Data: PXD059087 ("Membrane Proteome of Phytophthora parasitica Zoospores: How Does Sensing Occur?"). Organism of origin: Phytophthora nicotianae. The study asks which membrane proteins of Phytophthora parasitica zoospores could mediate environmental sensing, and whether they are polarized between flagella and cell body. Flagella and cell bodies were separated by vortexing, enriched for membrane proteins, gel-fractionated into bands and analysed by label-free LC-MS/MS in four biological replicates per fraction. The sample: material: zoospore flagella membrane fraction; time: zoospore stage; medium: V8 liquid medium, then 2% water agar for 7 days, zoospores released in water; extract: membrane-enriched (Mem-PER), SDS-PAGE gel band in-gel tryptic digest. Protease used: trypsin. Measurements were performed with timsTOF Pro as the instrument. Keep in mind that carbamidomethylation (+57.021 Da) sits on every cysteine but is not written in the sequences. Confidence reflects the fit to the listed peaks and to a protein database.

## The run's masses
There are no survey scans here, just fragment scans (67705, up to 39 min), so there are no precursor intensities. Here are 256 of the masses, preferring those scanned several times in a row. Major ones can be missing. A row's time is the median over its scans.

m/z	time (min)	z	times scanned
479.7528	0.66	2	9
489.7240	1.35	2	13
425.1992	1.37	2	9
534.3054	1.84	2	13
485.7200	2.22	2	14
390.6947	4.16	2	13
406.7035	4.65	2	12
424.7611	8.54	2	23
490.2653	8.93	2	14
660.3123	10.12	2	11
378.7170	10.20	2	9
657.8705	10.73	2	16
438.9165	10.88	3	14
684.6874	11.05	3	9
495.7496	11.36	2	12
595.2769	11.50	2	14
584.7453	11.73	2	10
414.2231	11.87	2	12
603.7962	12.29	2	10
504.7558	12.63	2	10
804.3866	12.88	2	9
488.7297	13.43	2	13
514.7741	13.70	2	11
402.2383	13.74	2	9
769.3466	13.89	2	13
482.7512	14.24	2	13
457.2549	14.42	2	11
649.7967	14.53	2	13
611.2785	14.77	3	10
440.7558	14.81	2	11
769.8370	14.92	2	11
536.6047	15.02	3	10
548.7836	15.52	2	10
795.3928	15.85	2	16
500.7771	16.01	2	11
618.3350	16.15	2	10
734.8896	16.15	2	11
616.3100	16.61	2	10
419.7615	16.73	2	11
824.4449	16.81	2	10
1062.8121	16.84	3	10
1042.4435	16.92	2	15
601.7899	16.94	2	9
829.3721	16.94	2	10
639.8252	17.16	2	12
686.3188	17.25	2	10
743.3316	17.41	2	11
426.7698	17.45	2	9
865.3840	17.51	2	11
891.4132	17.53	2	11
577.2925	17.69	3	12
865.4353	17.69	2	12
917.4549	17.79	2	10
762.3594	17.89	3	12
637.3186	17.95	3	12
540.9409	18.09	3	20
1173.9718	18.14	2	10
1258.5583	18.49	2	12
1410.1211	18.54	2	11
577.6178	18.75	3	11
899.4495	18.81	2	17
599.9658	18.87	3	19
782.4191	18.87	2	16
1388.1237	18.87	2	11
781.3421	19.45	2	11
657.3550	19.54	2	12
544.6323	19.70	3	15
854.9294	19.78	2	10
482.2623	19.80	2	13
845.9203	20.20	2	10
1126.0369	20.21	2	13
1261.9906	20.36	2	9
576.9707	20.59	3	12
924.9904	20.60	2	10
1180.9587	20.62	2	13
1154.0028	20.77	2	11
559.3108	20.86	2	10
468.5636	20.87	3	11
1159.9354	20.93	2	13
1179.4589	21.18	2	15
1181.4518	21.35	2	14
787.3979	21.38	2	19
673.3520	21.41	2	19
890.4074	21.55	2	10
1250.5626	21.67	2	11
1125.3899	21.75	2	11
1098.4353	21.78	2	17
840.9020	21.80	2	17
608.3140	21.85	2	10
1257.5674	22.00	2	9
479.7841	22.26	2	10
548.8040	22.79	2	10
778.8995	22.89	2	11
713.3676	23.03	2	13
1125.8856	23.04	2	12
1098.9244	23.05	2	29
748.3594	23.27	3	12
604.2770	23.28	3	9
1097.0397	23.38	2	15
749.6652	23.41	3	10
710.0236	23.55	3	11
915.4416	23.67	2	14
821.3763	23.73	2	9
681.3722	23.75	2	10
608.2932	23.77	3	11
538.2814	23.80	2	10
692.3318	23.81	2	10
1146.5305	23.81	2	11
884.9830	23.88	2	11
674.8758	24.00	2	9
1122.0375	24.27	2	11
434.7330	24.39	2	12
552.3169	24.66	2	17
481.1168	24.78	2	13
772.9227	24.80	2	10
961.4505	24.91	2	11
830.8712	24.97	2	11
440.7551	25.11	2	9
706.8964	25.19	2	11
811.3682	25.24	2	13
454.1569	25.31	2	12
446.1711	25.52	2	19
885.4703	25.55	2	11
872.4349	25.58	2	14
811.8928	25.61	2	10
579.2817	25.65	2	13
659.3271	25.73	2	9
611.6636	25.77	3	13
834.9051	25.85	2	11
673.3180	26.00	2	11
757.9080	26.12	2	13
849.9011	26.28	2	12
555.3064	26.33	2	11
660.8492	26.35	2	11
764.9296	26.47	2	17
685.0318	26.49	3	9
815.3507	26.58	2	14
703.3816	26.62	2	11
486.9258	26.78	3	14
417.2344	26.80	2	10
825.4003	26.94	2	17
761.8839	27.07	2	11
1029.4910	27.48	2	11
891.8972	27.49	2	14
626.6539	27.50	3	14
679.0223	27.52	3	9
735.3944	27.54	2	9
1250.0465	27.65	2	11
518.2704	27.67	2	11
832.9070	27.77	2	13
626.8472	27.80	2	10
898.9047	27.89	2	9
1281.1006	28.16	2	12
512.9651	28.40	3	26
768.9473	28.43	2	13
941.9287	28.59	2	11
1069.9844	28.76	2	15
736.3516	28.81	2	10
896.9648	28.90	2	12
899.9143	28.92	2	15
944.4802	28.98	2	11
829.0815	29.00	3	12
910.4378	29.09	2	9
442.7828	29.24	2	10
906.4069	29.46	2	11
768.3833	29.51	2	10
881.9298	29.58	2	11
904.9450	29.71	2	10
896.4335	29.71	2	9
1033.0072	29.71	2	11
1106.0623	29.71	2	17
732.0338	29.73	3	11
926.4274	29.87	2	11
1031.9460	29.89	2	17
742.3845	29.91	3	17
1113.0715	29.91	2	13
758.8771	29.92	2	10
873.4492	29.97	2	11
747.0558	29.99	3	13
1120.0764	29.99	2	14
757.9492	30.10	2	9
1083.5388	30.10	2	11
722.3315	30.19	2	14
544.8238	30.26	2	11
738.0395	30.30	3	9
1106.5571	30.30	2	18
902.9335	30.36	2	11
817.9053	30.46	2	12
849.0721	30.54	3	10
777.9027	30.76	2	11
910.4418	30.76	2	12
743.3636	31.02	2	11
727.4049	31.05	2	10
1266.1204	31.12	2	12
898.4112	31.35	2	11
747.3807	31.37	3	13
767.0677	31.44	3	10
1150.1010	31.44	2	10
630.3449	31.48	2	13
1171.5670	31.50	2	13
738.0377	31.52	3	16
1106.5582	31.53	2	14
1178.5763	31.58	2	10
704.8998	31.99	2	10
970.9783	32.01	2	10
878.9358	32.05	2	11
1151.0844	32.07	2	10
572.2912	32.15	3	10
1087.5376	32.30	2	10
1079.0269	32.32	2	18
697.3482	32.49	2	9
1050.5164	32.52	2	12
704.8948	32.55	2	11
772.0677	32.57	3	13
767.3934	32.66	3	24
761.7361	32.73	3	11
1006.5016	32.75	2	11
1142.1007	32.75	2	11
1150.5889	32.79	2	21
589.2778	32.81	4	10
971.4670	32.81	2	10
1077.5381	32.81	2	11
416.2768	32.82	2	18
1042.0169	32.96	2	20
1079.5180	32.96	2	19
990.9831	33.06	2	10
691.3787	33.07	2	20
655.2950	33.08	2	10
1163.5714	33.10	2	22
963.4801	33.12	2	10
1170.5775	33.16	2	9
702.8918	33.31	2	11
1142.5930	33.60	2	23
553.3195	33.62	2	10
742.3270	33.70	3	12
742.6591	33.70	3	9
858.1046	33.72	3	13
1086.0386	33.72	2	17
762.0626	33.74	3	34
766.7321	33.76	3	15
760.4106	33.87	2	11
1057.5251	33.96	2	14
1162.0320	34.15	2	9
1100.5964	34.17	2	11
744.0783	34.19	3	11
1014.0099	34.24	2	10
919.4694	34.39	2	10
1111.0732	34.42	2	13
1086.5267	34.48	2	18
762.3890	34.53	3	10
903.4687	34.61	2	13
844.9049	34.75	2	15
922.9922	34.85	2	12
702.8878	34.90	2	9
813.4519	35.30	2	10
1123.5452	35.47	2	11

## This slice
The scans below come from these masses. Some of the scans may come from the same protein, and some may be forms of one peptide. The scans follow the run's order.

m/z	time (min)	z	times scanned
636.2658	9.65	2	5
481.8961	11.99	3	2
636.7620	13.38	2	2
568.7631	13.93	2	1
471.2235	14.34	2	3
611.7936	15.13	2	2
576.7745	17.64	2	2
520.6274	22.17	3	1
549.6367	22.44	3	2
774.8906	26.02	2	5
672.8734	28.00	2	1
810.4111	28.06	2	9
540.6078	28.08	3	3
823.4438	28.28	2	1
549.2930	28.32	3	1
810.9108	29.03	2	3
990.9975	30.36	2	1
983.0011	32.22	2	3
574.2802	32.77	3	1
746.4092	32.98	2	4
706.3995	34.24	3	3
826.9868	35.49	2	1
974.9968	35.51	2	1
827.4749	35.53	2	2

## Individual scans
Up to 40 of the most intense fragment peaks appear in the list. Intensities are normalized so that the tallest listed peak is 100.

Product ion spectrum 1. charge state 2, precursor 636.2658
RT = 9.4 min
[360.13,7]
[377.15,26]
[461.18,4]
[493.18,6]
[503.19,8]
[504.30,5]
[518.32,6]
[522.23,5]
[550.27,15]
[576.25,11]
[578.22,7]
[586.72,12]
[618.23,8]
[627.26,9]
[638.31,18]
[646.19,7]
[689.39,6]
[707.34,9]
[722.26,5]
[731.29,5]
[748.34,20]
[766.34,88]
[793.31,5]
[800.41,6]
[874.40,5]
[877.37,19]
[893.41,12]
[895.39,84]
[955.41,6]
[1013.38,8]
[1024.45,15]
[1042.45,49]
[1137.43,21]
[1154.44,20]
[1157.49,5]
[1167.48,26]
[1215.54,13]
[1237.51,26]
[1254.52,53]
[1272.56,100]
Proposed sequence: NDFEESGSMQK (prob. 99%)
From: Vacuolar proton pump subunit B (L914_09326, W2GS66)
Peak annotations: 377.15 is b_3 | 550.27 is y_5 | 627.26 is prec-18^2+ | 722.26 is b_6 | 766.34 is y_7 | 877.37 is y_8-18 | 895.39 is y_8 | 1024.45 is y_9-18 | 1042.45 is y_9 | 1157.49 is y_10

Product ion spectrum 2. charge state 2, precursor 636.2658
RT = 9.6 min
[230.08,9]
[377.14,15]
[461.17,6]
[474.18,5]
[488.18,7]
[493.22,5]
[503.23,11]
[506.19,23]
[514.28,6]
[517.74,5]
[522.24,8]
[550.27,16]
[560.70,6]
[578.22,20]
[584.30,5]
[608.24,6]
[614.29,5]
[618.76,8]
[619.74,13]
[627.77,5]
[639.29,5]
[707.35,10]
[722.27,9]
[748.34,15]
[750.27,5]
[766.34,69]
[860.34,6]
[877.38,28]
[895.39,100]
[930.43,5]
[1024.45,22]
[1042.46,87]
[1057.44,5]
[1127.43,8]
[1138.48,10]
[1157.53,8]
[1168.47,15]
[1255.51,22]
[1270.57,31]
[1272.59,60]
Same precursor as scan 1 and at about the same time. Shared peaks include that scan's b_3, y_5, y_7, y_8 and y_9.
Proposed sequence: NDFEESGSMQK (prob. 90%)
From: Vacuolar proton pump subunit B (L914_09326, W2GS66)
Peak annotations: 230.08 is b_2 | 377.14 is b_3 | 488.18 is b_4-18 | 506.19 is b_4 | 550.27 is y_5 | 748.34 is y_7-18 | 766.34 is y_7 | 877.38 is y_8-18 | 895.39 is y_8 | 1024.45 is y_9-18 | 1042.46 is y_9

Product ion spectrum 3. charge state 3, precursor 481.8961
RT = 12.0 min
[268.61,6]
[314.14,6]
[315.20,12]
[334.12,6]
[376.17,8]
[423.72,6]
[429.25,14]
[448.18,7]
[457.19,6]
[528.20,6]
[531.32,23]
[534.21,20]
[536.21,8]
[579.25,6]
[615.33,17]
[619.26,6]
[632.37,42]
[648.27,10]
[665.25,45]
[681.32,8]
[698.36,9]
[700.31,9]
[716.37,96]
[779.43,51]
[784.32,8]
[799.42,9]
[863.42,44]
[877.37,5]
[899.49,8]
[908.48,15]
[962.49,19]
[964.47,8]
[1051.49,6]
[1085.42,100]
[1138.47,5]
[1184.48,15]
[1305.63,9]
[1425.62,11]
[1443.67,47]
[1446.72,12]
Proposed sequence: HTHCEFTGDVLK (prob. 99%)
From: Vacuolar proton pump subunit B (L914_09326, W2GS66)
Peak annotations: 268.61 is b_4^2+ | 376.17 is b_3 | 448.18 is b_7-18^2+ | 457.19 is b_7^2+ | 531.32 is y_5 | 534.21 is b_9-18^2+ | 536.21 is b_4 | 615.33 is y_6-17 | 632.37 is y_6 | 665.25 is b_5 | 779.43 is y_7 | 908.48 is y_8 | 1051.49 is y_9-17 | 1085.42 is b_9 | 1184.48 is b_10 | 1443.67 is prec

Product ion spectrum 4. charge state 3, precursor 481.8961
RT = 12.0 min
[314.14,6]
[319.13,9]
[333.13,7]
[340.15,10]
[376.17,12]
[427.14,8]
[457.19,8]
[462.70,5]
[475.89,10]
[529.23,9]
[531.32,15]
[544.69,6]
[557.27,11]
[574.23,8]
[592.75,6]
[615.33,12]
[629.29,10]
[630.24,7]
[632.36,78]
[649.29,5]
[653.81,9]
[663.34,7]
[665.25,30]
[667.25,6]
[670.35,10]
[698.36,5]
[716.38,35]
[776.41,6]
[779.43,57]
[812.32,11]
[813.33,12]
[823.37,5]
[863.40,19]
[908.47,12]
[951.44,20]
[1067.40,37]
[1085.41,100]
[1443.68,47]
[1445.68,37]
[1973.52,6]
Same precursor as scan 3 and at about the same time. The peaks in common include that scan's b_3, b_5, b_7^2+, b_9, y_5, y_6, y_7 and y_8.
Proposed sequence: HTHCEFTGDVLK (prob. 99%)
From: Vacuolar proton pump subunit B (L914_09326, W2GS66)
Peak annotations: 333.13 is b_5^2+ | 376.17 is b_3 | 427.14 is HCE internal | 457.19 is b_7^2+ | 475.89 is prec-18^3+ | 531.32 is y_5 | 592.75 is b_10^2+ | 615.33 is y_6-17 | 632.36 is y_6 | 649.29 is b_11^2+ | 653.81 is y_11^2+ | 665.25 is b_5 | 779.43 is y_7 | 812.32 is b_6 | 908.47 is y_8 | 1067.40 is b_9-18 | 1085.41 is b_9 | 1443.68 is prec

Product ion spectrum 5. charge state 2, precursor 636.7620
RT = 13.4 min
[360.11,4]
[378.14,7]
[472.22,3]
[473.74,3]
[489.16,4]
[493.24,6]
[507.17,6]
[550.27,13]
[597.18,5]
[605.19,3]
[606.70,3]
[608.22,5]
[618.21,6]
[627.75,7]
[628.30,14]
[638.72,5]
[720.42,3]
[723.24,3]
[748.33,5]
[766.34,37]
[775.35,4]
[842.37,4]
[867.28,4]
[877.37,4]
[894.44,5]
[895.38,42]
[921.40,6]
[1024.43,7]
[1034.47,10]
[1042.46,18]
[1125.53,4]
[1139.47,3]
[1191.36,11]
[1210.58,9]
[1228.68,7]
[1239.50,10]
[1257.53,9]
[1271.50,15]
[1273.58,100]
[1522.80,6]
Compared with scan 1, this peptide measures about 0.99 Da heavier. Recurring here: scan 1's y_5, y_7, y_8 and y_9. Moved by the same mass: scan 1's b_6 to 723.24.
Proposed sequence: N(+0.98)DFEESGSMQK (prob. 95%)
From: Vacuolar proton pump subunit B (L914_09326, W2GS66)
Peak annotations: 489.16 is b_4-18 | 493.24 is y_4 | 507.17 is b_4 | 550.27 is y_5 | 618.21 is b_5-18 | 627.75 is prec-18^2+ | 723.24 is b_6 | 748.33 is y_7-18 | 766.34 is y_7 | 877.37 is y_8-18 | 895.38 is y_8 | 1024.43 is y_9-18 | 1042.46 is y_9 | 1139.47 is y_10-18

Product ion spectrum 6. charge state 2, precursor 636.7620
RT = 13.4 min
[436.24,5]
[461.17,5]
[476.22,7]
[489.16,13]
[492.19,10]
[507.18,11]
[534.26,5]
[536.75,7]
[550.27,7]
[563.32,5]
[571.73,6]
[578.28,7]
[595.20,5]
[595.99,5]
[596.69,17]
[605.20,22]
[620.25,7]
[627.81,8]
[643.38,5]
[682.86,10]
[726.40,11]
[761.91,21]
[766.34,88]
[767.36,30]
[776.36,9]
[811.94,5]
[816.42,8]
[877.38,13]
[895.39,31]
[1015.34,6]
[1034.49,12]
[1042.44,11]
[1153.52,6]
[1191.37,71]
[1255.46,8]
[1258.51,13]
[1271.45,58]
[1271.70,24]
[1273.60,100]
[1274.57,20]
Same precursor as scan 5 and at about the same time. Recurring here: that scan's b_4, y_5, y_7, y_8 and y_9.
Proposed sequence: N(+0.98)DFEESGSMQK (prob. 70%); alternatively NDFEESGSMQK as its M+1 isotope (prob. 5%)
From: Vacuolar proton pump subunit B (L914_09326, W2GS66), if the peptide is right
Peak annotations (first sequence): 476.22 is y_4-17 | 489.16 is b_4-18 | 507.18 is b_4 | 550.27 is y_5 | 766.34 is y_7 | 877.38 is y_8-18 | 895.39 is y_8 | 1042.44 is y_9

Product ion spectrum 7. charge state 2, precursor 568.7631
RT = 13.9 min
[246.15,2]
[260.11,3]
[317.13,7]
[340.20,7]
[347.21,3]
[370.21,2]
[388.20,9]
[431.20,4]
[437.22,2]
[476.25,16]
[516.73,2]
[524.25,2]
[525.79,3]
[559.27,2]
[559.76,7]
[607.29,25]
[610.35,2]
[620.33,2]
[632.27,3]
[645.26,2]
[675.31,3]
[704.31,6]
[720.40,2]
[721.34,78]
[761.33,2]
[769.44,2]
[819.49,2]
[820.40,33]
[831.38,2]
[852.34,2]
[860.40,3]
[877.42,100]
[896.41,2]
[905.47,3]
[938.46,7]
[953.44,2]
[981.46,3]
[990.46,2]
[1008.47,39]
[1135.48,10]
Proposed sequence: GAMGVNMETAR (prob. 99%)
From: Vacuolar proton pump subunit B (L914_09326, W2GS66)
Peak annotations: 317.13 is b_4 | 347.21 is y_3 | 476.25 is y_4 | 559.76 is prec-18^2+ | 607.29 is y_5 | 704.31 is y_6-17 | 721.34 is y_6 | 820.40 is y_7 | 860.40 is y_8-17 | 877.42 is y_8 | 990.46 is y_9-18 | 1008.47 is y_9

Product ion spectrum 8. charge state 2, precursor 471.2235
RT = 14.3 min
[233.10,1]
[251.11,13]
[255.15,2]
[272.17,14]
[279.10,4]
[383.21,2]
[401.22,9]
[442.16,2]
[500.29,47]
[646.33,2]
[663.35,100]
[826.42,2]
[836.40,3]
Proposed sequence: DYYVEPR (prob. 99%)
From: Vacuolar proton pump subunit B (L914_09326, W2GS66)
Peak annotations: 251.11 is a_2 | 255.15 is y_2-17 | 272.17 is y_2 | 279.10 is b_2 | 383.21 is y_3-18 | 401.22 is y_3 | 442.16 is b_3 | 500.29 is y_4 | 646.33 is y_5-17 | 663.35 is y_5 | 826.42 is y_6

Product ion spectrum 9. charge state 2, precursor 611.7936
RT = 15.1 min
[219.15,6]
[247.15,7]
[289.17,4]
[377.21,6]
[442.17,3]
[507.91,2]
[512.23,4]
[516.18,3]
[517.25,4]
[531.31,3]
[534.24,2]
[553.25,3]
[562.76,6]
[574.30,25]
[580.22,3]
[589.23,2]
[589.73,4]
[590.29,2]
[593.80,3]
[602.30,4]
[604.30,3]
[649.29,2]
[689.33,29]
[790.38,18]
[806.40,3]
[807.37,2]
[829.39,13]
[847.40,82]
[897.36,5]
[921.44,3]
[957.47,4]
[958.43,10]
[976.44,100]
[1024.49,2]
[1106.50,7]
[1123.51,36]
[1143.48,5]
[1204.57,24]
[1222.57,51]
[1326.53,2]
Proposed sequence: VFEGTDGIDNR (prob. 99%)
From: Vacuolar proton pump subunit B (L914_09326, W2GS66)
Peak annotations: 219.15 is a_2 | 247.15 is b_2 | 289.17 is y_2 | 553.25 is y_10-18^2+ | 574.30 is y_5 | 649.29 is b_6 | 689.33 is y_6 | 790.38 is y_7 | 829.39 is y_8-18 | 847.40 is y_8 | 958.43 is y_9-18 | 976.44 is y_9 | 1123.51 is y_10 | 1222.57 is prec

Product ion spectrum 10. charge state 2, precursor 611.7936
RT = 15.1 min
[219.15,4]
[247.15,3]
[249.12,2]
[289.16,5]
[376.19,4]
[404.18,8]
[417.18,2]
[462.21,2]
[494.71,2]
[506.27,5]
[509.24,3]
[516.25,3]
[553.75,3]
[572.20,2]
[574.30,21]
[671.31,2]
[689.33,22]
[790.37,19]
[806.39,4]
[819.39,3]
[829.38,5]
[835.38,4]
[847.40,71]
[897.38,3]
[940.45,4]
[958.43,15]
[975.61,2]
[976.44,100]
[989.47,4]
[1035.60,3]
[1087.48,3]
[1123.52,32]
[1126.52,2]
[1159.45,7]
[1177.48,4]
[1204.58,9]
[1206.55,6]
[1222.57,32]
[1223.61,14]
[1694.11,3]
The same precursor as scan 9 and at about the same time. Recurring here: scan 9's b_2, y_2, y_5, y_6, y_7, y_8 and y_9.
Proposed sequence: VFEGTDGIDNR (prob. 99%)
From: Vacuolar proton pump subunit B (L914_09326, W2GS66)
Peak annotations: 247.15 is b_2 | 289.16 is y_2 | 376.19 is b_3 | 516.25 is b_5-18 | 574.30 is y_5 | 671.31 is y_6-18 | 689.33 is y_6 | 790.37 is y_7 | 819.39 is b_8 | 829.38 is y_8-18 | 847.40 is y_8 | 958.43 is y_9-18 | 976.44 is y_9 | 1222.57 is prec

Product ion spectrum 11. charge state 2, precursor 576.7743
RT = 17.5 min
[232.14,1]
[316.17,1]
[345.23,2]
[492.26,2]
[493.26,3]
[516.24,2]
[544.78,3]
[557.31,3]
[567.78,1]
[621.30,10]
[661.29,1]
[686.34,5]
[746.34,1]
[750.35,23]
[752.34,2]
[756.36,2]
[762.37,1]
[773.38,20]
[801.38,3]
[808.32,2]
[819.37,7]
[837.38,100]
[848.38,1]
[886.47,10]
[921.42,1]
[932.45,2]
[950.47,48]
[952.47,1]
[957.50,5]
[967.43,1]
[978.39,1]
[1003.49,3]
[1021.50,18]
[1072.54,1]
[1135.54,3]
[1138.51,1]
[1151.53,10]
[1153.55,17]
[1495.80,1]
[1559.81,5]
Proposed sequence: MAISEEM(+15.99)LGR (prob. 99%)
From: Vacuolar proton pump subunit B (L914_09326, W2GS66)
Peak annotations: 232.14 is y_2 | 316.17 is b_3 | 345.23 is y_3 | 492.26 is y_4 | 544.78 is prec-64^2+ | 557.31 is y_5-64 | 621.30 is y_5 | 661.29 is b_6 | 750.35 is y_6 | 773.38 is y_7-64 | 808.32 is b_7 | 819.37 is y_7-18 | 837.38 is y_7 | 886.47 is y_8-64 | 921.42 is b_8 | 932.45 is y_8-18 | 950.47 is y_8 | 957.50 is y_9-64 | 1003.49 is y_9-18 | 1021.50 is y_9

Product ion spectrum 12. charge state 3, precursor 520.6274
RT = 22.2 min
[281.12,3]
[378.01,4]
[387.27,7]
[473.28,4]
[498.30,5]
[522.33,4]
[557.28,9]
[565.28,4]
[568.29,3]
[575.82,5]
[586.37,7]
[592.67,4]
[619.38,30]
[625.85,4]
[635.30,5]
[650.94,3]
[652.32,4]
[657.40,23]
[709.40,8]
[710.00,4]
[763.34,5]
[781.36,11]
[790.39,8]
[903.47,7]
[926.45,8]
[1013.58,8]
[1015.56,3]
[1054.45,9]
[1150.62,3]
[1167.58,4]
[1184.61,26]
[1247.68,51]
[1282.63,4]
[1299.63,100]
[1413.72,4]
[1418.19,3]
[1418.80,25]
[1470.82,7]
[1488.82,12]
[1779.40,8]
Proposed sequence: AAGLPHNEIAAQIVR (prob. 99%)
From: Vacuolar proton pump subunit B (L914_09326, W2GS66)
Peak annotations: 387.27 is y_3 | 498.30 is y_4-17 | 575.82 is y_10^2+ | 586.37 is y_5 | 657.40 is y_6 | 709.40 is y_13^2+ | 790.39 is b_8 | 903.47 is b_9 | 1013.58 is y_9 | 1150.62 is y_10 | 1247.68 is y_11 | 1470.82 is y_14-18 | 1488.82 is y_14

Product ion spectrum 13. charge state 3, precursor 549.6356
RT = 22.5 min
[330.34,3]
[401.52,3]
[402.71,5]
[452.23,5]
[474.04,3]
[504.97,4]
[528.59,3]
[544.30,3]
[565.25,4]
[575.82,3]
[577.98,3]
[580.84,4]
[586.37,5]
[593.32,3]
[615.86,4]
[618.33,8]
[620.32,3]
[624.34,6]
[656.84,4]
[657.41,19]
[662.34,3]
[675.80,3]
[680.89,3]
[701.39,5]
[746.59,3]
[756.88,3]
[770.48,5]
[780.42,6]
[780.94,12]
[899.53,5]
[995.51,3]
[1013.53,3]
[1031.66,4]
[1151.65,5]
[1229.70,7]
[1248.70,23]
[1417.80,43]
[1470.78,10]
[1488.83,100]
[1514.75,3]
Relative to scan 12, this peptide measures about 87.02 Da heavier. The peaks in common include scan 12's y_5, y_6, y_10^2+ and y_14.
Proposed sequence: SAAGLPHNEIAAQIVR (prob. 99%)
From: Vacuolar proton pump subunit B (L914_09326, W2GS66)
Peak annotations: 575.82 is y_10^2+ | 586.37 is y_5 | 624.34 is y_11^2+ | 657.41 is y_6 | 680.89 is y_12^2+ | 770.48 is y_7 | 899.53 is y_8 | 1417.80 is y_13 | 1488.83 is y_14

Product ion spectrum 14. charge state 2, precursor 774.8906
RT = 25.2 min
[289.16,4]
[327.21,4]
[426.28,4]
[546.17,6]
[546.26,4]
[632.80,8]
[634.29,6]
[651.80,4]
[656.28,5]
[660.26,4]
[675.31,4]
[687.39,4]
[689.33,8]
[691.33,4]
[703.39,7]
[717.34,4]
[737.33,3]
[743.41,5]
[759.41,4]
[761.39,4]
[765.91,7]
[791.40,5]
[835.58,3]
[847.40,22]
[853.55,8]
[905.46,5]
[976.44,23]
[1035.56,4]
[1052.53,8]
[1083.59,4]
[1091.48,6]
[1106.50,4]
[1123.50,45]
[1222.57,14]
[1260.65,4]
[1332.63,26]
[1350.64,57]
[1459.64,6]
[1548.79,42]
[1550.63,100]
Compared with scan 9, the neutral mass is about 326.19 Da heavier. Shared peaks include that scan's y_2, y_6, y_8, y_9 and y_10.
Proposed sequence: VVQVFEGTDGIDNR (prob. 99%)
From: Vacuolar proton pump subunit B (L914_09326, W2GS66)
Peak annotations: 289.16 is y_2 | 327.21 is b_3 | 426.28 is b_4 | 689.33 is y_6 | 759.41 is b_7 | 847.40 is y_8 | 976.44 is y_9 | 1123.50 is y_10 | 1222.57 is y_11 | 1332.63 is y_12-18 | 1350.64 is y_12

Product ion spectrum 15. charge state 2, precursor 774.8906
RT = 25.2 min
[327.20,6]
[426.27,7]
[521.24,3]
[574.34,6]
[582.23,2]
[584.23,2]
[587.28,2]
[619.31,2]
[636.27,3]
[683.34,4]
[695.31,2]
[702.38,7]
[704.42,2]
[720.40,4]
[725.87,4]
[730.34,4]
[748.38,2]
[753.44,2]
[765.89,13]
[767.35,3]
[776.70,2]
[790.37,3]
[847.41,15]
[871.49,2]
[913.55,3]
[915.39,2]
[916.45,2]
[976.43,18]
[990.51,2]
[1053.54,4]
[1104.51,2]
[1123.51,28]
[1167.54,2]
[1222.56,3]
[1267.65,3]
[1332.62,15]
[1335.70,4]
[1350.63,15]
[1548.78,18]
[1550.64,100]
The same precursor as scan 14 and at about the same time. Recurring here: scan 14's b_3, b_4, y_8, y_9, y_10, y_11 and y_12.
Proposed sequence: VVQVFEGTDGIDNR (prob. 90%)
From: Vacuolar proton pump subunit B (L914_09326, W2GS66)
Peak annotations: 327.20 is b_3 | 426.27 is b_4 | 702.38 is b_6 | 765.89 is prec-18^2+ | 790.37 is y_7 | 847.41 is y_8 | 976.43 is y_9 | 1123.51 is y_10 | 1222.56 is y_11 | 1332.62 is y_12-18 | 1350.63 is y_12

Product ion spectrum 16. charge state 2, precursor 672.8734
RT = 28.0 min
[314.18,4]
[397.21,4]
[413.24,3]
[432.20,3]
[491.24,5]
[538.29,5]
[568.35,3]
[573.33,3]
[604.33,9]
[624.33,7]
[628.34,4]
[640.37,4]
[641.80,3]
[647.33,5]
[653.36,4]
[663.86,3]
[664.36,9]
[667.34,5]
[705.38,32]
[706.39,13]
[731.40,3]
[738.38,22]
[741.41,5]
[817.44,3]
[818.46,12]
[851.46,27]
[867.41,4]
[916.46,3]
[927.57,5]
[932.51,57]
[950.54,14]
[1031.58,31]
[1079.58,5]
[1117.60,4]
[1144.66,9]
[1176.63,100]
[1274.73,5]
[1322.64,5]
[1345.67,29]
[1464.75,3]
Proposed sequence: AEIVNLTLASGEK (prob. 99%)
From: Vacuolar proton pump subunit B (L914_09326, W2GS66)
Peak annotations: 413.24 is b_4 | 491.24 is y_5 | 604.33 is y_6 | 628.34 is y_12-18^2+ | 640.37 is b_6 | 663.86 is prec-18^2+ | 664.36 is prec-17^2+ | 705.38 is y_7 | 741.41 is b_7 | 818.46 is y_8 | 932.51 is y_9 | 1031.58 is y_10 | 1144.66 is y_11

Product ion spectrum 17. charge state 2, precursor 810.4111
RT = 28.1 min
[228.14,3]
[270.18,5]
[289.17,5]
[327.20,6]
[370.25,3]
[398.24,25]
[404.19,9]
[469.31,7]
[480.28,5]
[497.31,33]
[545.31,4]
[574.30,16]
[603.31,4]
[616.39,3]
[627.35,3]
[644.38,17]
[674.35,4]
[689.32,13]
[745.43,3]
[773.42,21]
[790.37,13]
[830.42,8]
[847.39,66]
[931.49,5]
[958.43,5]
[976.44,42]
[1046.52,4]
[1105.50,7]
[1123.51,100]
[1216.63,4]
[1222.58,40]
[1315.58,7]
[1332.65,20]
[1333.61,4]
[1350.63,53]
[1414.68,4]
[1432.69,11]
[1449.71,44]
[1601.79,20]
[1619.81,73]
Relative to scan 14, the neutral mass is about 71.04 Da heavier. Shared peaks include that scan's y_2, y_6, y_8, y_9, y_10, y_11 and y_12. Moved by the same mass: that scan's b_3 to 398.24 (b_4 here), b_4 to 497.31 (b_5 here).
Proposed sequence: AVVQVFEGTDGIDNR (prob. 99%)
From: Vacuolar proton pump subunit B (L914_09326, W2GS66)
Peak annotations: 228.14 is VQ internal | 270.18 is b_3 | 289.17 is y_2 | 327.20 is VVQ internal | 370.25 is a_4 | 398.24 is b_4 | 404.19 is y_3 | 469.31 is a_5 | 480.28 is b_5-17 | 497.31 is b_5 | 574.30 is y_5 | 616.39 is a_6 | 627.35 is b_6-17 | 644.38 is b_6 | 689.32 is y_6 | 745.43 is a_7 | 773.42 is b_7 | 790.37 is y_7 | 847.39 is y_8 | 931.49 is b_9 | 958.43 is y_9-18 | 976.44 is y_9 | 1046.52 is b_10 | 1105.50 is y_10-18 | 1123.51 is y_10 | 1216.63 is b_12 | 1222.58 is y_11 | 1333.61 is y_12-17 | 1350.63 is y_12 | 1432.69 is y_13-17 | 1449.71 is y_13 | 1619.81 is prec

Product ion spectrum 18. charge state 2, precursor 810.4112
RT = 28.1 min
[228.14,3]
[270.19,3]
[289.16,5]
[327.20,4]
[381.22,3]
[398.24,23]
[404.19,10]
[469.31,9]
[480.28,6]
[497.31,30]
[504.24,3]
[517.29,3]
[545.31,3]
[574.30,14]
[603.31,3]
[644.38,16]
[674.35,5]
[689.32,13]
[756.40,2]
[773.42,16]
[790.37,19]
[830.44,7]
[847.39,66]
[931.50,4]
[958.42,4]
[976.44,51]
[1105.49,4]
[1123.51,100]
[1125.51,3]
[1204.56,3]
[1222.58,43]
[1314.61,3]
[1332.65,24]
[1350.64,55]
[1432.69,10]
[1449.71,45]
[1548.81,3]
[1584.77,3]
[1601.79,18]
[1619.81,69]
Same precursor as scan 17 and at about the same time. The peaks in common include that scan's y_6, y_7, y_8, y_9, y_10, y_11, y_12 and y_13.
Proposed sequence: AVVQVFEGTDGIDNR (prob. 99%)
From: Vacuolar proton pump subunit B (L914_09326, W2GS66)
Peak annotations: 228.14 is VQ internal | 289.16 is y_2 | 327.20 is VVQ internal | 381.22 is b_4-17 | 398.24 is b_4 | 404.19 is y_3 | 469.31 is a_5 | 480.28 is b_5-17 | 497.31 is b_5 | 504.24 is QVFE internal | 574.30 is y_5 | 644.38 is b_6 | 689.32 is y_6 | 756.40 is b_7-17 | 773.42 is b_7 | 790.37 is y_7 | 830.44 is b_8 | 847.39 is y_8 | 931.50 is b_9 | 958.42 is y_9-18 | 976.44 is y_9 | 1105.49 is y_10-18 | 1123.51 is y_10 | 1204.56 is y_11-18 | 1222.58 is y_11 | 1350.64 is y_12 | 1432.69 is y_13-17 | 1449.71 is y_13 | 1619.81 is prec

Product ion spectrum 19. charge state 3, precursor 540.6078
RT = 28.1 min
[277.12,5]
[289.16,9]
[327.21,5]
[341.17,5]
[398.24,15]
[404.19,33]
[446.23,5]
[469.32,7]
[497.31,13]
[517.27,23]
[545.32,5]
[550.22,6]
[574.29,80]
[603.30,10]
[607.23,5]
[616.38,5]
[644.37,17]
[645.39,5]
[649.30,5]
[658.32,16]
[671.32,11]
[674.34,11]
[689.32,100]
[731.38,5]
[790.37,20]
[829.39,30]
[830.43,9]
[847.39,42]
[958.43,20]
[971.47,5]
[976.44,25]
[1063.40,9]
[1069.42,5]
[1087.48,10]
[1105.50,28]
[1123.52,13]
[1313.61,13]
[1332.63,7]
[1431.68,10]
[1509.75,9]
The same neutral mass as scan 17, in a different charge state and at about the same time. Recurring here: that scan's y_2, y_3, y_5, y_6, y_7, y_8, y_9 and y_10.
Proposed sequence: AVVQVFEGTDGIDNR (prob. 99%)
From: Vacuolar proton pump subunit B (L914_09326, W2GS66)
Peak annotations: 277.12 is FE internal | 289.16 is y_2 | 327.21 is VVQ internal | 398.24 is b_4 | 404.19 is y_3 | 469.32 is a_5 | 497.31 is b_5 | 517.27 is y_4 | 574.29 is y_5 | 644.37 is b_6 | 671.32 is y_6-18 | 689.32 is y_6 | 790.37 is y_7 | 829.39 is y_8-18 | 830.43 is b_8 | 847.39 is y_8 | 958.43 is y_9-18 | 976.44 is y_9 | 1105.50 is y_10-18 | 1123.52 is y_10 | 1332.63 is y_12-18 | 1431.68 is y_13-18

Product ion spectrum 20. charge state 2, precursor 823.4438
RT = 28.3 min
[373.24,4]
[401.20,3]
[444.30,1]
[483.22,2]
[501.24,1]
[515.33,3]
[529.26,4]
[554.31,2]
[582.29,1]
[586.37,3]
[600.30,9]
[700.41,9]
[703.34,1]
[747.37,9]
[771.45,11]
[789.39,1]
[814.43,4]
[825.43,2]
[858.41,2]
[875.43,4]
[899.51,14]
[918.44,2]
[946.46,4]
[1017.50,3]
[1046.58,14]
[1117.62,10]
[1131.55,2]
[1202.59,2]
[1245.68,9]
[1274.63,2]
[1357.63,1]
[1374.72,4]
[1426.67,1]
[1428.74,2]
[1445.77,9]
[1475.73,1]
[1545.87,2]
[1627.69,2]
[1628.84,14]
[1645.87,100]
Proposed sequence: VTAEQAFQANAAAVVR (prob. 99%)
From: Vacuolar proton pump subunit B (L914_09326, W2GS66)
Peak annotations: 401.20 is b_4 | 444.30 is y_4 | 515.33 is y_5 | 529.26 is b_5 | 582.29 is b_6-18 | 586.37 is y_6 | 600.30 is b_6 | 700.41 is y_7 | 747.37 is b_7 | 771.45 is y_8 | 814.43 is prec-18^2+ | 858.41 is b_8-17 | 875.43 is b_8 | 899.51 is y_9 | 946.46 is b_9 | 1046.58 is y_10 | 1117.62 is y_11 | 1131.55 is b_11 | 1202.59 is b_12 | 1245.68 is y_12 | 1374.72 is y_13 | 1428.74 is y_14-17 | 1445.77 is y_14 | 1645.87 is prec

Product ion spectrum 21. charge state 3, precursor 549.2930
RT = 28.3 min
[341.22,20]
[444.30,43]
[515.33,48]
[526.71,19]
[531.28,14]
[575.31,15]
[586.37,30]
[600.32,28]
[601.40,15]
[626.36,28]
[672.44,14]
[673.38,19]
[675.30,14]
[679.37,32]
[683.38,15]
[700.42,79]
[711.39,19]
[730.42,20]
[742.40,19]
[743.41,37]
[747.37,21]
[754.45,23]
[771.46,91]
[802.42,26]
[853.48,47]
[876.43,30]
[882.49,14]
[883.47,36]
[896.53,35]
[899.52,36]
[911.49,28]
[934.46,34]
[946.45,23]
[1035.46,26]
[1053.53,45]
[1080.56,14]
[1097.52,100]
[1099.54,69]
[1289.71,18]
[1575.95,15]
Same neutral mass as scan 20, in a different charge state and at about the same time. The peaks in common include that scan's b_7, b_9, y_4, y_5, y_6, y_7, y_8 and y_9.
Proposed sequence: VTAEQAFQANAAAVVR (prob. 90%)
From: Vacuolar proton pump subunit B (L914_09326, W2GS66)
Peak annotations: 341.22 is AAVV internal | 444.30 is y_4 | 515.33 is y_5 | 586.37 is y_6 | 683.38 is y_7-17 | 700.42 is y_7 | 747.37 is b_7 | 771.46 is y_8 | 882.49 is y_9-17 | 899.52 is y_9 | 946.45 is b_9

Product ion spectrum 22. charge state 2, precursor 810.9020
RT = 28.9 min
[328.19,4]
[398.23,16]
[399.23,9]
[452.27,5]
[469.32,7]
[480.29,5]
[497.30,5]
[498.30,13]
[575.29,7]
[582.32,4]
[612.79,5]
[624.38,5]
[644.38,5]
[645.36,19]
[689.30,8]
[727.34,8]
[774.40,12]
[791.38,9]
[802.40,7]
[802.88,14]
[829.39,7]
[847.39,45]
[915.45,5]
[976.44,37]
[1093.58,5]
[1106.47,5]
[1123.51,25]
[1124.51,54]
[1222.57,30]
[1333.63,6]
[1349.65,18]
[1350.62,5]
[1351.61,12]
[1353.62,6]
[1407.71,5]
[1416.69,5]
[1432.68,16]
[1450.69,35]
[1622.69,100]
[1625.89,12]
Against scan 18, the neutral mass is about 0.98 Da heavier. Shared peaks include that scan's y_8, y_9, y_10 and y_11. Moved by the same mass: scan 18's b_4 to 399.23, b_6 to 645.36, b_7 to 774.40, y_12 to 1351.61, y_13 to 1450.69.
Proposed sequence: AVVQ(+0.98)VFEGTDGIDNR (prob. 90%)
From: Vacuolar proton pump subunit B (L914_09326, W2GS66)
Peak annotations: 328.19 is VVQ(+0.98) internal | 399.23 is b_4 | 480.29 is b_5-18 | 645.36 is b_6 | 774.40 is b_7 | 802.40 is prec-17^2+ | 829.39 is y_8-18 | 847.39 is y_8 | 915.45 is b_9-17 | 976.44 is y_9 | 1106.47 is y_10-17 | 1123.51 is y_10 | 1222.57 is y_11 | 1351.61 is y_12 | 1432.68 is y_13-18 | 1450.69 is y_13

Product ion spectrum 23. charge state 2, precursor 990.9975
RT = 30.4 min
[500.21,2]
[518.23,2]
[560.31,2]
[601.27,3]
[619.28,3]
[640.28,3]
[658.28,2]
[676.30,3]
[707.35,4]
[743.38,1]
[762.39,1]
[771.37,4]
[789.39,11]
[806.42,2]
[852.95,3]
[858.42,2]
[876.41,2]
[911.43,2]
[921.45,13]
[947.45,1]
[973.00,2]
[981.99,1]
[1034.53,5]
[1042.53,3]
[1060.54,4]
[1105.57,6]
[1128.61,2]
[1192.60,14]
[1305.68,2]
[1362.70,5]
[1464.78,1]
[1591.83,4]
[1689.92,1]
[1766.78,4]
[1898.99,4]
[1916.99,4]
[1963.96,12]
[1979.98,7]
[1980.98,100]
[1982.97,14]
Proposed sequence: EM(+15.99)IQTGISAIDVM(+15.99)NSIAR (prob. 99%)
From: Vacuolar proton pump subunit B (L914_09326, W2GS66)
Peak annotations: 500.21 is b_4-18 | 518.23 is b_4 | 560.31 is y_5 | 601.27 is b_5-18 | 619.28 is b_5 | 658.28 is b_6-18 | 676.30 is b_6 | 707.35 is y_6 | 771.37 is b_7-18 | 789.39 is b_7 | 806.42 is y_7 | 852.95 is y_16^2+ | 876.41 is b_8 | 921.45 is y_8 | 947.45 is b_9 | 981.99 is prec-18^2+ | 1034.53 is y_9 | 1042.53 is b_10-18 | 1060.54 is b_10 | 1105.57 is y_10 | 1192.60 is y_11 | 1305.68 is y_12 | 1362.70 is y_13 | 1591.83 is y_15 | 1980.98 is prec

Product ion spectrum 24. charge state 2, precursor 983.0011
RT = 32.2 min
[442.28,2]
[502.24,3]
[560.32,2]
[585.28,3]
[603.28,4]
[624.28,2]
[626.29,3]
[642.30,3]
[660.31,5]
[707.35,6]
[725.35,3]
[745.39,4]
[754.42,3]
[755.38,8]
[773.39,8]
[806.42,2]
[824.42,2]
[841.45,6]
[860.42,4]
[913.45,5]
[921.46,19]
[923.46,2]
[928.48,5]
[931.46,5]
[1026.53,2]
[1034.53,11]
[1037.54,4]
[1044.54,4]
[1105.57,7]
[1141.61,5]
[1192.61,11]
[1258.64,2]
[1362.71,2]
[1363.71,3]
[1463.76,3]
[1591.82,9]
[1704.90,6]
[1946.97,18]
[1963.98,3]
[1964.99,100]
Relative to scan 23, the neutral mass is about 15.99 Da lighter. Recurring here: scan 23's y_6, y_7, y_8, y_9, y_10, y_11, y_13 and y_15. Shifted by that mass: that scan's b_4 to 502.24, b_5 to 603.28, b_6 to 660.31, b_7 to 773.39, b_8 to 860.42.
Proposed sequence: EMIQTGISAIDVM(+15.99)NSIAR (prob. 99%)
From: Vacuolar proton pump subunit B (L914_09326, W2GS66)
Peak annotations: 502.24 is b_4 | 560.32 is y_5 | 585.28 is b_5-18 | 603.28 is b_5 | 642.30 is b_6-18 | 660.31 is b_6 | 707.35 is y_6 | 745.39 is a_7 | 755.38 is b_7-18 | 773.39 is b_7 | 806.42 is y_7 | 860.42 is b_8 | 913.45 is b_9-18 | 921.46 is y_8 | 931.46 is b_9 | 1026.53 is b_10-18 | 1034.53 is y_9 | 1044.54 is b_10 | 1105.57 is y_10 | 1192.61 is y_11 | 1258.64 is b_12 | 1362.71 is y_13 | 1363.71 is y_13 isotope | 1463.76 is y_14 | 1591.82 is y_15 | 1704.90 is y_16 | 1964.99 is prec

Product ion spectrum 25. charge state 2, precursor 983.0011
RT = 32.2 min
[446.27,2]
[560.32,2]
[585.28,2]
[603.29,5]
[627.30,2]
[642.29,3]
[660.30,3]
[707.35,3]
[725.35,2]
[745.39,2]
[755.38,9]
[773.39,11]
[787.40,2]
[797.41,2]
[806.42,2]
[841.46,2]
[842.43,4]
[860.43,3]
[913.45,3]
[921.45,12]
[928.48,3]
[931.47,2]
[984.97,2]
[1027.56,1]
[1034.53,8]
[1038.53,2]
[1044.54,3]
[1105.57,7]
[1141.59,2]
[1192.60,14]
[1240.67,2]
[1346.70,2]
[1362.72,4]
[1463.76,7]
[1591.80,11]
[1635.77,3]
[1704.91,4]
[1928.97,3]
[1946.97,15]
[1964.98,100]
The same precursor as scan 24 and at about the same time. Recurring here: scan 24's y_8, y_9, y_10, y_11, y_13, y_14, y_15 and y_16.
Proposed sequence: EMIQTGISAIDVM(+15.99)NSIAR (prob. 99%)
From: Vacuolar proton pump subunit B (L914_09326, W2GS66)
Peak annotations: 446.27 is y_4 | 560.32 is y_5 | 585.28 is b_5-18 | 603.29 is b_5 | 642.29 is b_6-18 | 660.30 is b_6 | 707.35 is y_6 | 745.39 is a_7 | 755.38 is b_7-18 | 773.39 is b_7 | 787.40 is y_15-18^2+ | 806.42 is y_7 | 860.43 is b_8 | 913.45 is b_9-18 | 921.45 is y_8 | 931.47 is b_9 | 1034.53 is y_9 | 1044.54 is b_10 | 1105.57 is y_10 | 1192.60 is y_11 | 1362.72 is y_13 | 1463.76 is y_14 | 1591.80 is y_15 | 1704.91 is y_16 | 1964.98 is prec

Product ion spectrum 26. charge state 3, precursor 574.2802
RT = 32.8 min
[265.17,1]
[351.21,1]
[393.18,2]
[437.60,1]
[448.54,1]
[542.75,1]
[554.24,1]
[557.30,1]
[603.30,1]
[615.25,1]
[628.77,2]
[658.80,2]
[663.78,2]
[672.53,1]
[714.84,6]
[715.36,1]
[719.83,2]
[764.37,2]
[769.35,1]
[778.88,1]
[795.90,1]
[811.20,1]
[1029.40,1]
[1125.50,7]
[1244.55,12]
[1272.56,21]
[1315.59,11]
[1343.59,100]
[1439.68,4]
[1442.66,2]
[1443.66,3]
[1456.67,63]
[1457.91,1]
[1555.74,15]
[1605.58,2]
Proposed sequence: no peptide assigned

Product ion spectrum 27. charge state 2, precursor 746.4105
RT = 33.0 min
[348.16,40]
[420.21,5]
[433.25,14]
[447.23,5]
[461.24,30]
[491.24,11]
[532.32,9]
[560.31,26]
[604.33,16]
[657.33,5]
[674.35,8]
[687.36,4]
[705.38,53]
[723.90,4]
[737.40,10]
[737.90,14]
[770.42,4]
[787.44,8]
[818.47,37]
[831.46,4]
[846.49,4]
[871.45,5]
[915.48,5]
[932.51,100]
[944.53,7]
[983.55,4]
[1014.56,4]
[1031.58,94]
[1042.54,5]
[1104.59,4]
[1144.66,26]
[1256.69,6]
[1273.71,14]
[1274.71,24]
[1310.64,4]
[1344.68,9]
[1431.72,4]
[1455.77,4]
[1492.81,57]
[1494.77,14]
Against scan 16, this peptide measures about 147.07 Da heavier. Recurring here: that scan's y_5, y_6, y_7, y_8, y_9, y_10 and y_11. Shifted by that mass: scan 16's b_4 to 560.31 (b_5 here), b_6 to 787.44 (b_7 here).
Proposed sequence: FAEIVNLTLASGEK (prob. 99%)
From: Vacuolar proton pump subunit B (L914_09326, W2GS66)
Peak annotations: 348.16 is b_3 | 420.21 is y_4 | 433.25 is a_4 | 461.24 is b_4 | 491.24 is y_5 | 560.31 is b_5 | 604.33 is y_6 | 657.33 is b_6-17 | 674.35 is b_6 | 705.38 is y_7 | 737.40 is prec-18^2+ | 737.90 is prec-17^2+ | 770.42 is b_7-17 | 787.44 is b_7 | 818.47 is y_8 | 871.45 is b_8-17 | 915.48 is y_9-17 | 932.51 is y_9 | 983.55 is b_9-18 | 1014.56 is y_10-17 | 1031.58 is y_10 | 1144.66 is y_11 | 1256.69 is y_12-17 | 1273.71 is y_12

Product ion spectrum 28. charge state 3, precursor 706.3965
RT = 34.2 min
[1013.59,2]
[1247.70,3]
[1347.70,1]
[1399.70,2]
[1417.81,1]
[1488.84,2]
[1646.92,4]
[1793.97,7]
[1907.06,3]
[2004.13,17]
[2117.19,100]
Relative to scan 12, this peptide measures about 557.31 Da heavier. Shared peaks include that scan's y_9, y_11 and y_14.
Proposed sequence: IPLFSAAGLPHNEIAAQIVR (prob. 90%)
From: Vacuolar proton pump subunit B (L914_09326, W2GS66)
Peak annotations: 1013.59 is y_9 | 1247.70 is y_11 | 1417.81 is y_13 | 1488.84 is y_14 | 1646.92 is y_16 | 1793.97 is y_17 | 1907.06 is y_18 | 2004.13 is y_19

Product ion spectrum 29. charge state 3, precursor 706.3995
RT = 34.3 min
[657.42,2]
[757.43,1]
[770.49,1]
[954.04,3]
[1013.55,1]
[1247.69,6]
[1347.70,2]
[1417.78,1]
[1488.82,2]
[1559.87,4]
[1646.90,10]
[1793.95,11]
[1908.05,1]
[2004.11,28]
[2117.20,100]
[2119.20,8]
The same precursor as scan 28 and at about the same time. Shared peaks include that scan's y_11, y_13, y_14, y_16, y_17 and y_19.
Proposed sequence: IPLFSAAGLPHNEIAAQIVR (prob. 99%)
From: Vacuolar proton pump subunit B (L914_09326, W2GS66)
Peak annotations: 657.42 is y_6 | 757.43 is b_8 | 770.49 is y_7 | 954.04 is y_18^2+ | 1247.69 is y_11 | 1347.70 is b_13 | 1417.78 is y_13 | 1488.82 is y_14 | 1559.87 is y_15 | 1646.90 is y_16 | 1793.95 is y_17 | 2004.11 is y_19 | 2117.20 is prec

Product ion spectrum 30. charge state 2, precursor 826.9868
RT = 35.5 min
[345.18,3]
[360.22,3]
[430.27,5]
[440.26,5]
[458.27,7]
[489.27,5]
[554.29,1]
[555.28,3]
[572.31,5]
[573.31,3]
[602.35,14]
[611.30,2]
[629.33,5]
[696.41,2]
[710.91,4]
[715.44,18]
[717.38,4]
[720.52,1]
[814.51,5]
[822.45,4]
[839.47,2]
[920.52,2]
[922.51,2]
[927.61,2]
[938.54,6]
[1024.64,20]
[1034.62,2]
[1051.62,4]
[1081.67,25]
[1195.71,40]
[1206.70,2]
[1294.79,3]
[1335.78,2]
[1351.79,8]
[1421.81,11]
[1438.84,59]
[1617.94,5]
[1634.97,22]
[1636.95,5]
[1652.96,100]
Proposed sequence: TISGVNGPLVILENVK (prob. 99%)
From: Vacuolar proton pump subunit B (L914_09326, W2GS66)
Peak annotations: 430.27 is a_5 | 440.26 is b_5-18 | 458.27 is b_5 | 489.27 is y_4 | 554.29 is b_6-18 | 555.28 is b_6-17 | 572.31 is b_6 | 602.35 is y_5 | 629.33 is b_7 | 710.91 is y_14-18^2+ | 715.44 is y_6 | 814.51 is y_7 | 822.45 is b_9-17 | 839.47 is b_9 | 920.52 is b_10-18 | 927.61 is y_8 | 938.54 is b_10 | 1024.64 is y_9 | 1051.62 is b_11 | 1081.67 is y_10 | 1195.71 is y_11 | 1294.79 is y_12 | 1351.79 is y_13 | 1421.81 is y_14-17 | 1438.84 is y_14 | 1652.96 is prec

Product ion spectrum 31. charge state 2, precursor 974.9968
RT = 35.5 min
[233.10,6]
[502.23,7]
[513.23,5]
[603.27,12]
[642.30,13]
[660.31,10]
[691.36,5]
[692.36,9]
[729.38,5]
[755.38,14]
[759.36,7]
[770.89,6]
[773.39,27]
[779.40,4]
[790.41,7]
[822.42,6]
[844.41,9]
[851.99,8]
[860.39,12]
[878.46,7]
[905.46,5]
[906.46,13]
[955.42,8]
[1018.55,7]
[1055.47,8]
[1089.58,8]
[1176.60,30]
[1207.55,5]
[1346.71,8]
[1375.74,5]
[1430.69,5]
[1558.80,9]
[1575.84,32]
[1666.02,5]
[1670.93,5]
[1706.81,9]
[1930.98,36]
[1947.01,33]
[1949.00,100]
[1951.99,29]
Relative to scan 24, this peptide measures about 16.01 Da lighter. The peaks in common include that scan's b_4, b_5, b_6 and b_7. Shifted by that mass: that scan's y_7 to 790.41, y_8 to 905.46, y_10 to 1089.58, y_11 to 1176.60, y_13 to 1346.71.
Proposed sequence: EMIQTGISAIDVMNSIAR (prob. 99%)
From: Vacuolar proton pump subunit B (L914_09326, W2GS66)
Peak annotations: 233.10 is a_2 | 502.23 is b_4 | 603.27 is b_5 | 642.30 is b_6-18 | 660.31 is b_6 | 691.36 is y_6 | 755.38 is b_7-18 | 773.39 is b_7 | 779.40 is y_15-18^2+ | 790.41 is y_7 | 905.46 is y_8 | 1018.55 is y_9 | 1089.58 is y_10 | 1176.60 is y_11 | 1346.71 is y_13 | 1558.80 is y_15-17 | 1575.84 is y_15 | 1670.93 is y_16-18 | 1949.00 is prec

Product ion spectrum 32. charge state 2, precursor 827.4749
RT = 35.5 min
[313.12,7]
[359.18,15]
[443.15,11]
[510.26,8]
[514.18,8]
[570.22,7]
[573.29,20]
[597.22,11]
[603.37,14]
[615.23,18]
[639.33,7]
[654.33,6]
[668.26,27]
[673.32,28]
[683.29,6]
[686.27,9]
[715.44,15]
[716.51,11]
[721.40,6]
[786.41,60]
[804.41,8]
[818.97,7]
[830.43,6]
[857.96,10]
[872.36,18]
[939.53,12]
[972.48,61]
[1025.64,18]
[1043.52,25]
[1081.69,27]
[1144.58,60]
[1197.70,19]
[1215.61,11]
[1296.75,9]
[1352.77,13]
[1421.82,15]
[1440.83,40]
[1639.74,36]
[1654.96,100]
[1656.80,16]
Proposed sequence: TISGVN(+0.98)GPLVILENVK (prob. 30%)
From: Vacuolar proton pump subunit B (L914_09326, W2GS66), if the peptide is right
Peak annotations: 573.29 is b_6 | 715.44 is y_6 | 818.97 is prec-17^2+ | 939.53 is b_10 | 1352.77 is y_13 | 1421.82 is y_14-18

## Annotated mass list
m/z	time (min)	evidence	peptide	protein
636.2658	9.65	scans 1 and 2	NDFEESGSMQK	Vacuolar proton pump subunit B (W2GS66)
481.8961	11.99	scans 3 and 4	HTHCEFTGDVLK	Vacuolar proton pump subunit B (W2GS66)
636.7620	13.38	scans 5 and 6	N(+0.98)DFEESGSMQK	Vacuolar proton pump subunit B (W2GS66)
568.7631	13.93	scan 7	GAMGVNMETAR	Vacuolar proton pump subunit B (W2GS66)
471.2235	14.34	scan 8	DYYVEPR	Vacuolar proton pump subunit B (W2GS66)
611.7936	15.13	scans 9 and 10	VFEGTDGIDNR	Vacuolar proton pump subunit B (W2GS66)
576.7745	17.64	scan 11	MAISEEM(+15.99)LGR	Vacuolar proton pump subunit B (W2GS66)
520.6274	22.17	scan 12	AAGLPHNEIAAQIVR	Vacuolar proton pump subunit B (W2GS66)
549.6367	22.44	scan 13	SAAGLPHNEIAAQIVR	Vacuolar proton pump subunit B (W2GS66)
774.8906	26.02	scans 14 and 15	VVQVFEGTDGIDNR	Vacuolar proton pump subunit B (W2GS66)
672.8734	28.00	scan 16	AEIVNLTLASGEK	Vacuolar proton pump subunit B (W2GS66)
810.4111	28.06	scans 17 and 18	AVVQVFEGTDGIDNR	Vacuolar proton pump subunit B (W2GS66)
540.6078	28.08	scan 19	AVVQVFEGTDGIDNR	Vacuolar proton pump subunit B (W2GS66)
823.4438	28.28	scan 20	VTAEQAFQANAAAVVR	Vacuolar proton pump subunit B (W2GS66)
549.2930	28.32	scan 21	VTAEQAFQANAAAVVR	Vacuolar proton pump subunit B (W2GS66)
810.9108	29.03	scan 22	AVVQ(+0.98)VFEGTDGIDNR	Vacuolar proton pump subunit B (W2GS66)
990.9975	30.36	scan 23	EM(+15.99)IQTGISAIDVM(+15.99)NSIAR	Vacuolar proton pump subunit B (W2GS66)
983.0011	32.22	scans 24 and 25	EMIQTGISAIDVM(+15.99)NSIAR	Vacuolar proton pump subunit B (W2GS66)
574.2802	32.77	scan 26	unknown	-
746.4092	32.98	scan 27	FAEIVNLTLASGEK	Vacuolar proton pump subunit B (W2GS66)
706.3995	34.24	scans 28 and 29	IPLFSAAGLPHNEIAAQIVR	Vacuolar proton pump subunit B (W2GS66)
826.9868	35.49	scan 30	TISGVNGPLVILENVK	Vacuolar proton pump subunit B (W2GS66)
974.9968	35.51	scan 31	EMIQTGISAIDVMNSIAR	Vacuolar proton pump subunit B (W2GS66)
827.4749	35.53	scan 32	TISGVN(+0.98)GPLVILENVK (only a guess)	Vacuolar proton pump subunit B (W2GS66), if the peptide is right

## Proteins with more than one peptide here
- Scans 1, 2, 3, 4, 5, 7, 8, 9, 10, 11, 12, 13, 14, 15, 16, 17, 18, 19, 20, 21, 22, 23, 24, 25, 27, 28, 29, 30 and 31: 16 peptides of Vacuolar proton pump subunit B (L914_09326, W2GS66). These scans cover residues 2-24, 29-44, 48-61, 74-110, 148-165, 169-188, 211-221 and 225-235 of its 495 residues. Scans 6 and 32 may belong here too.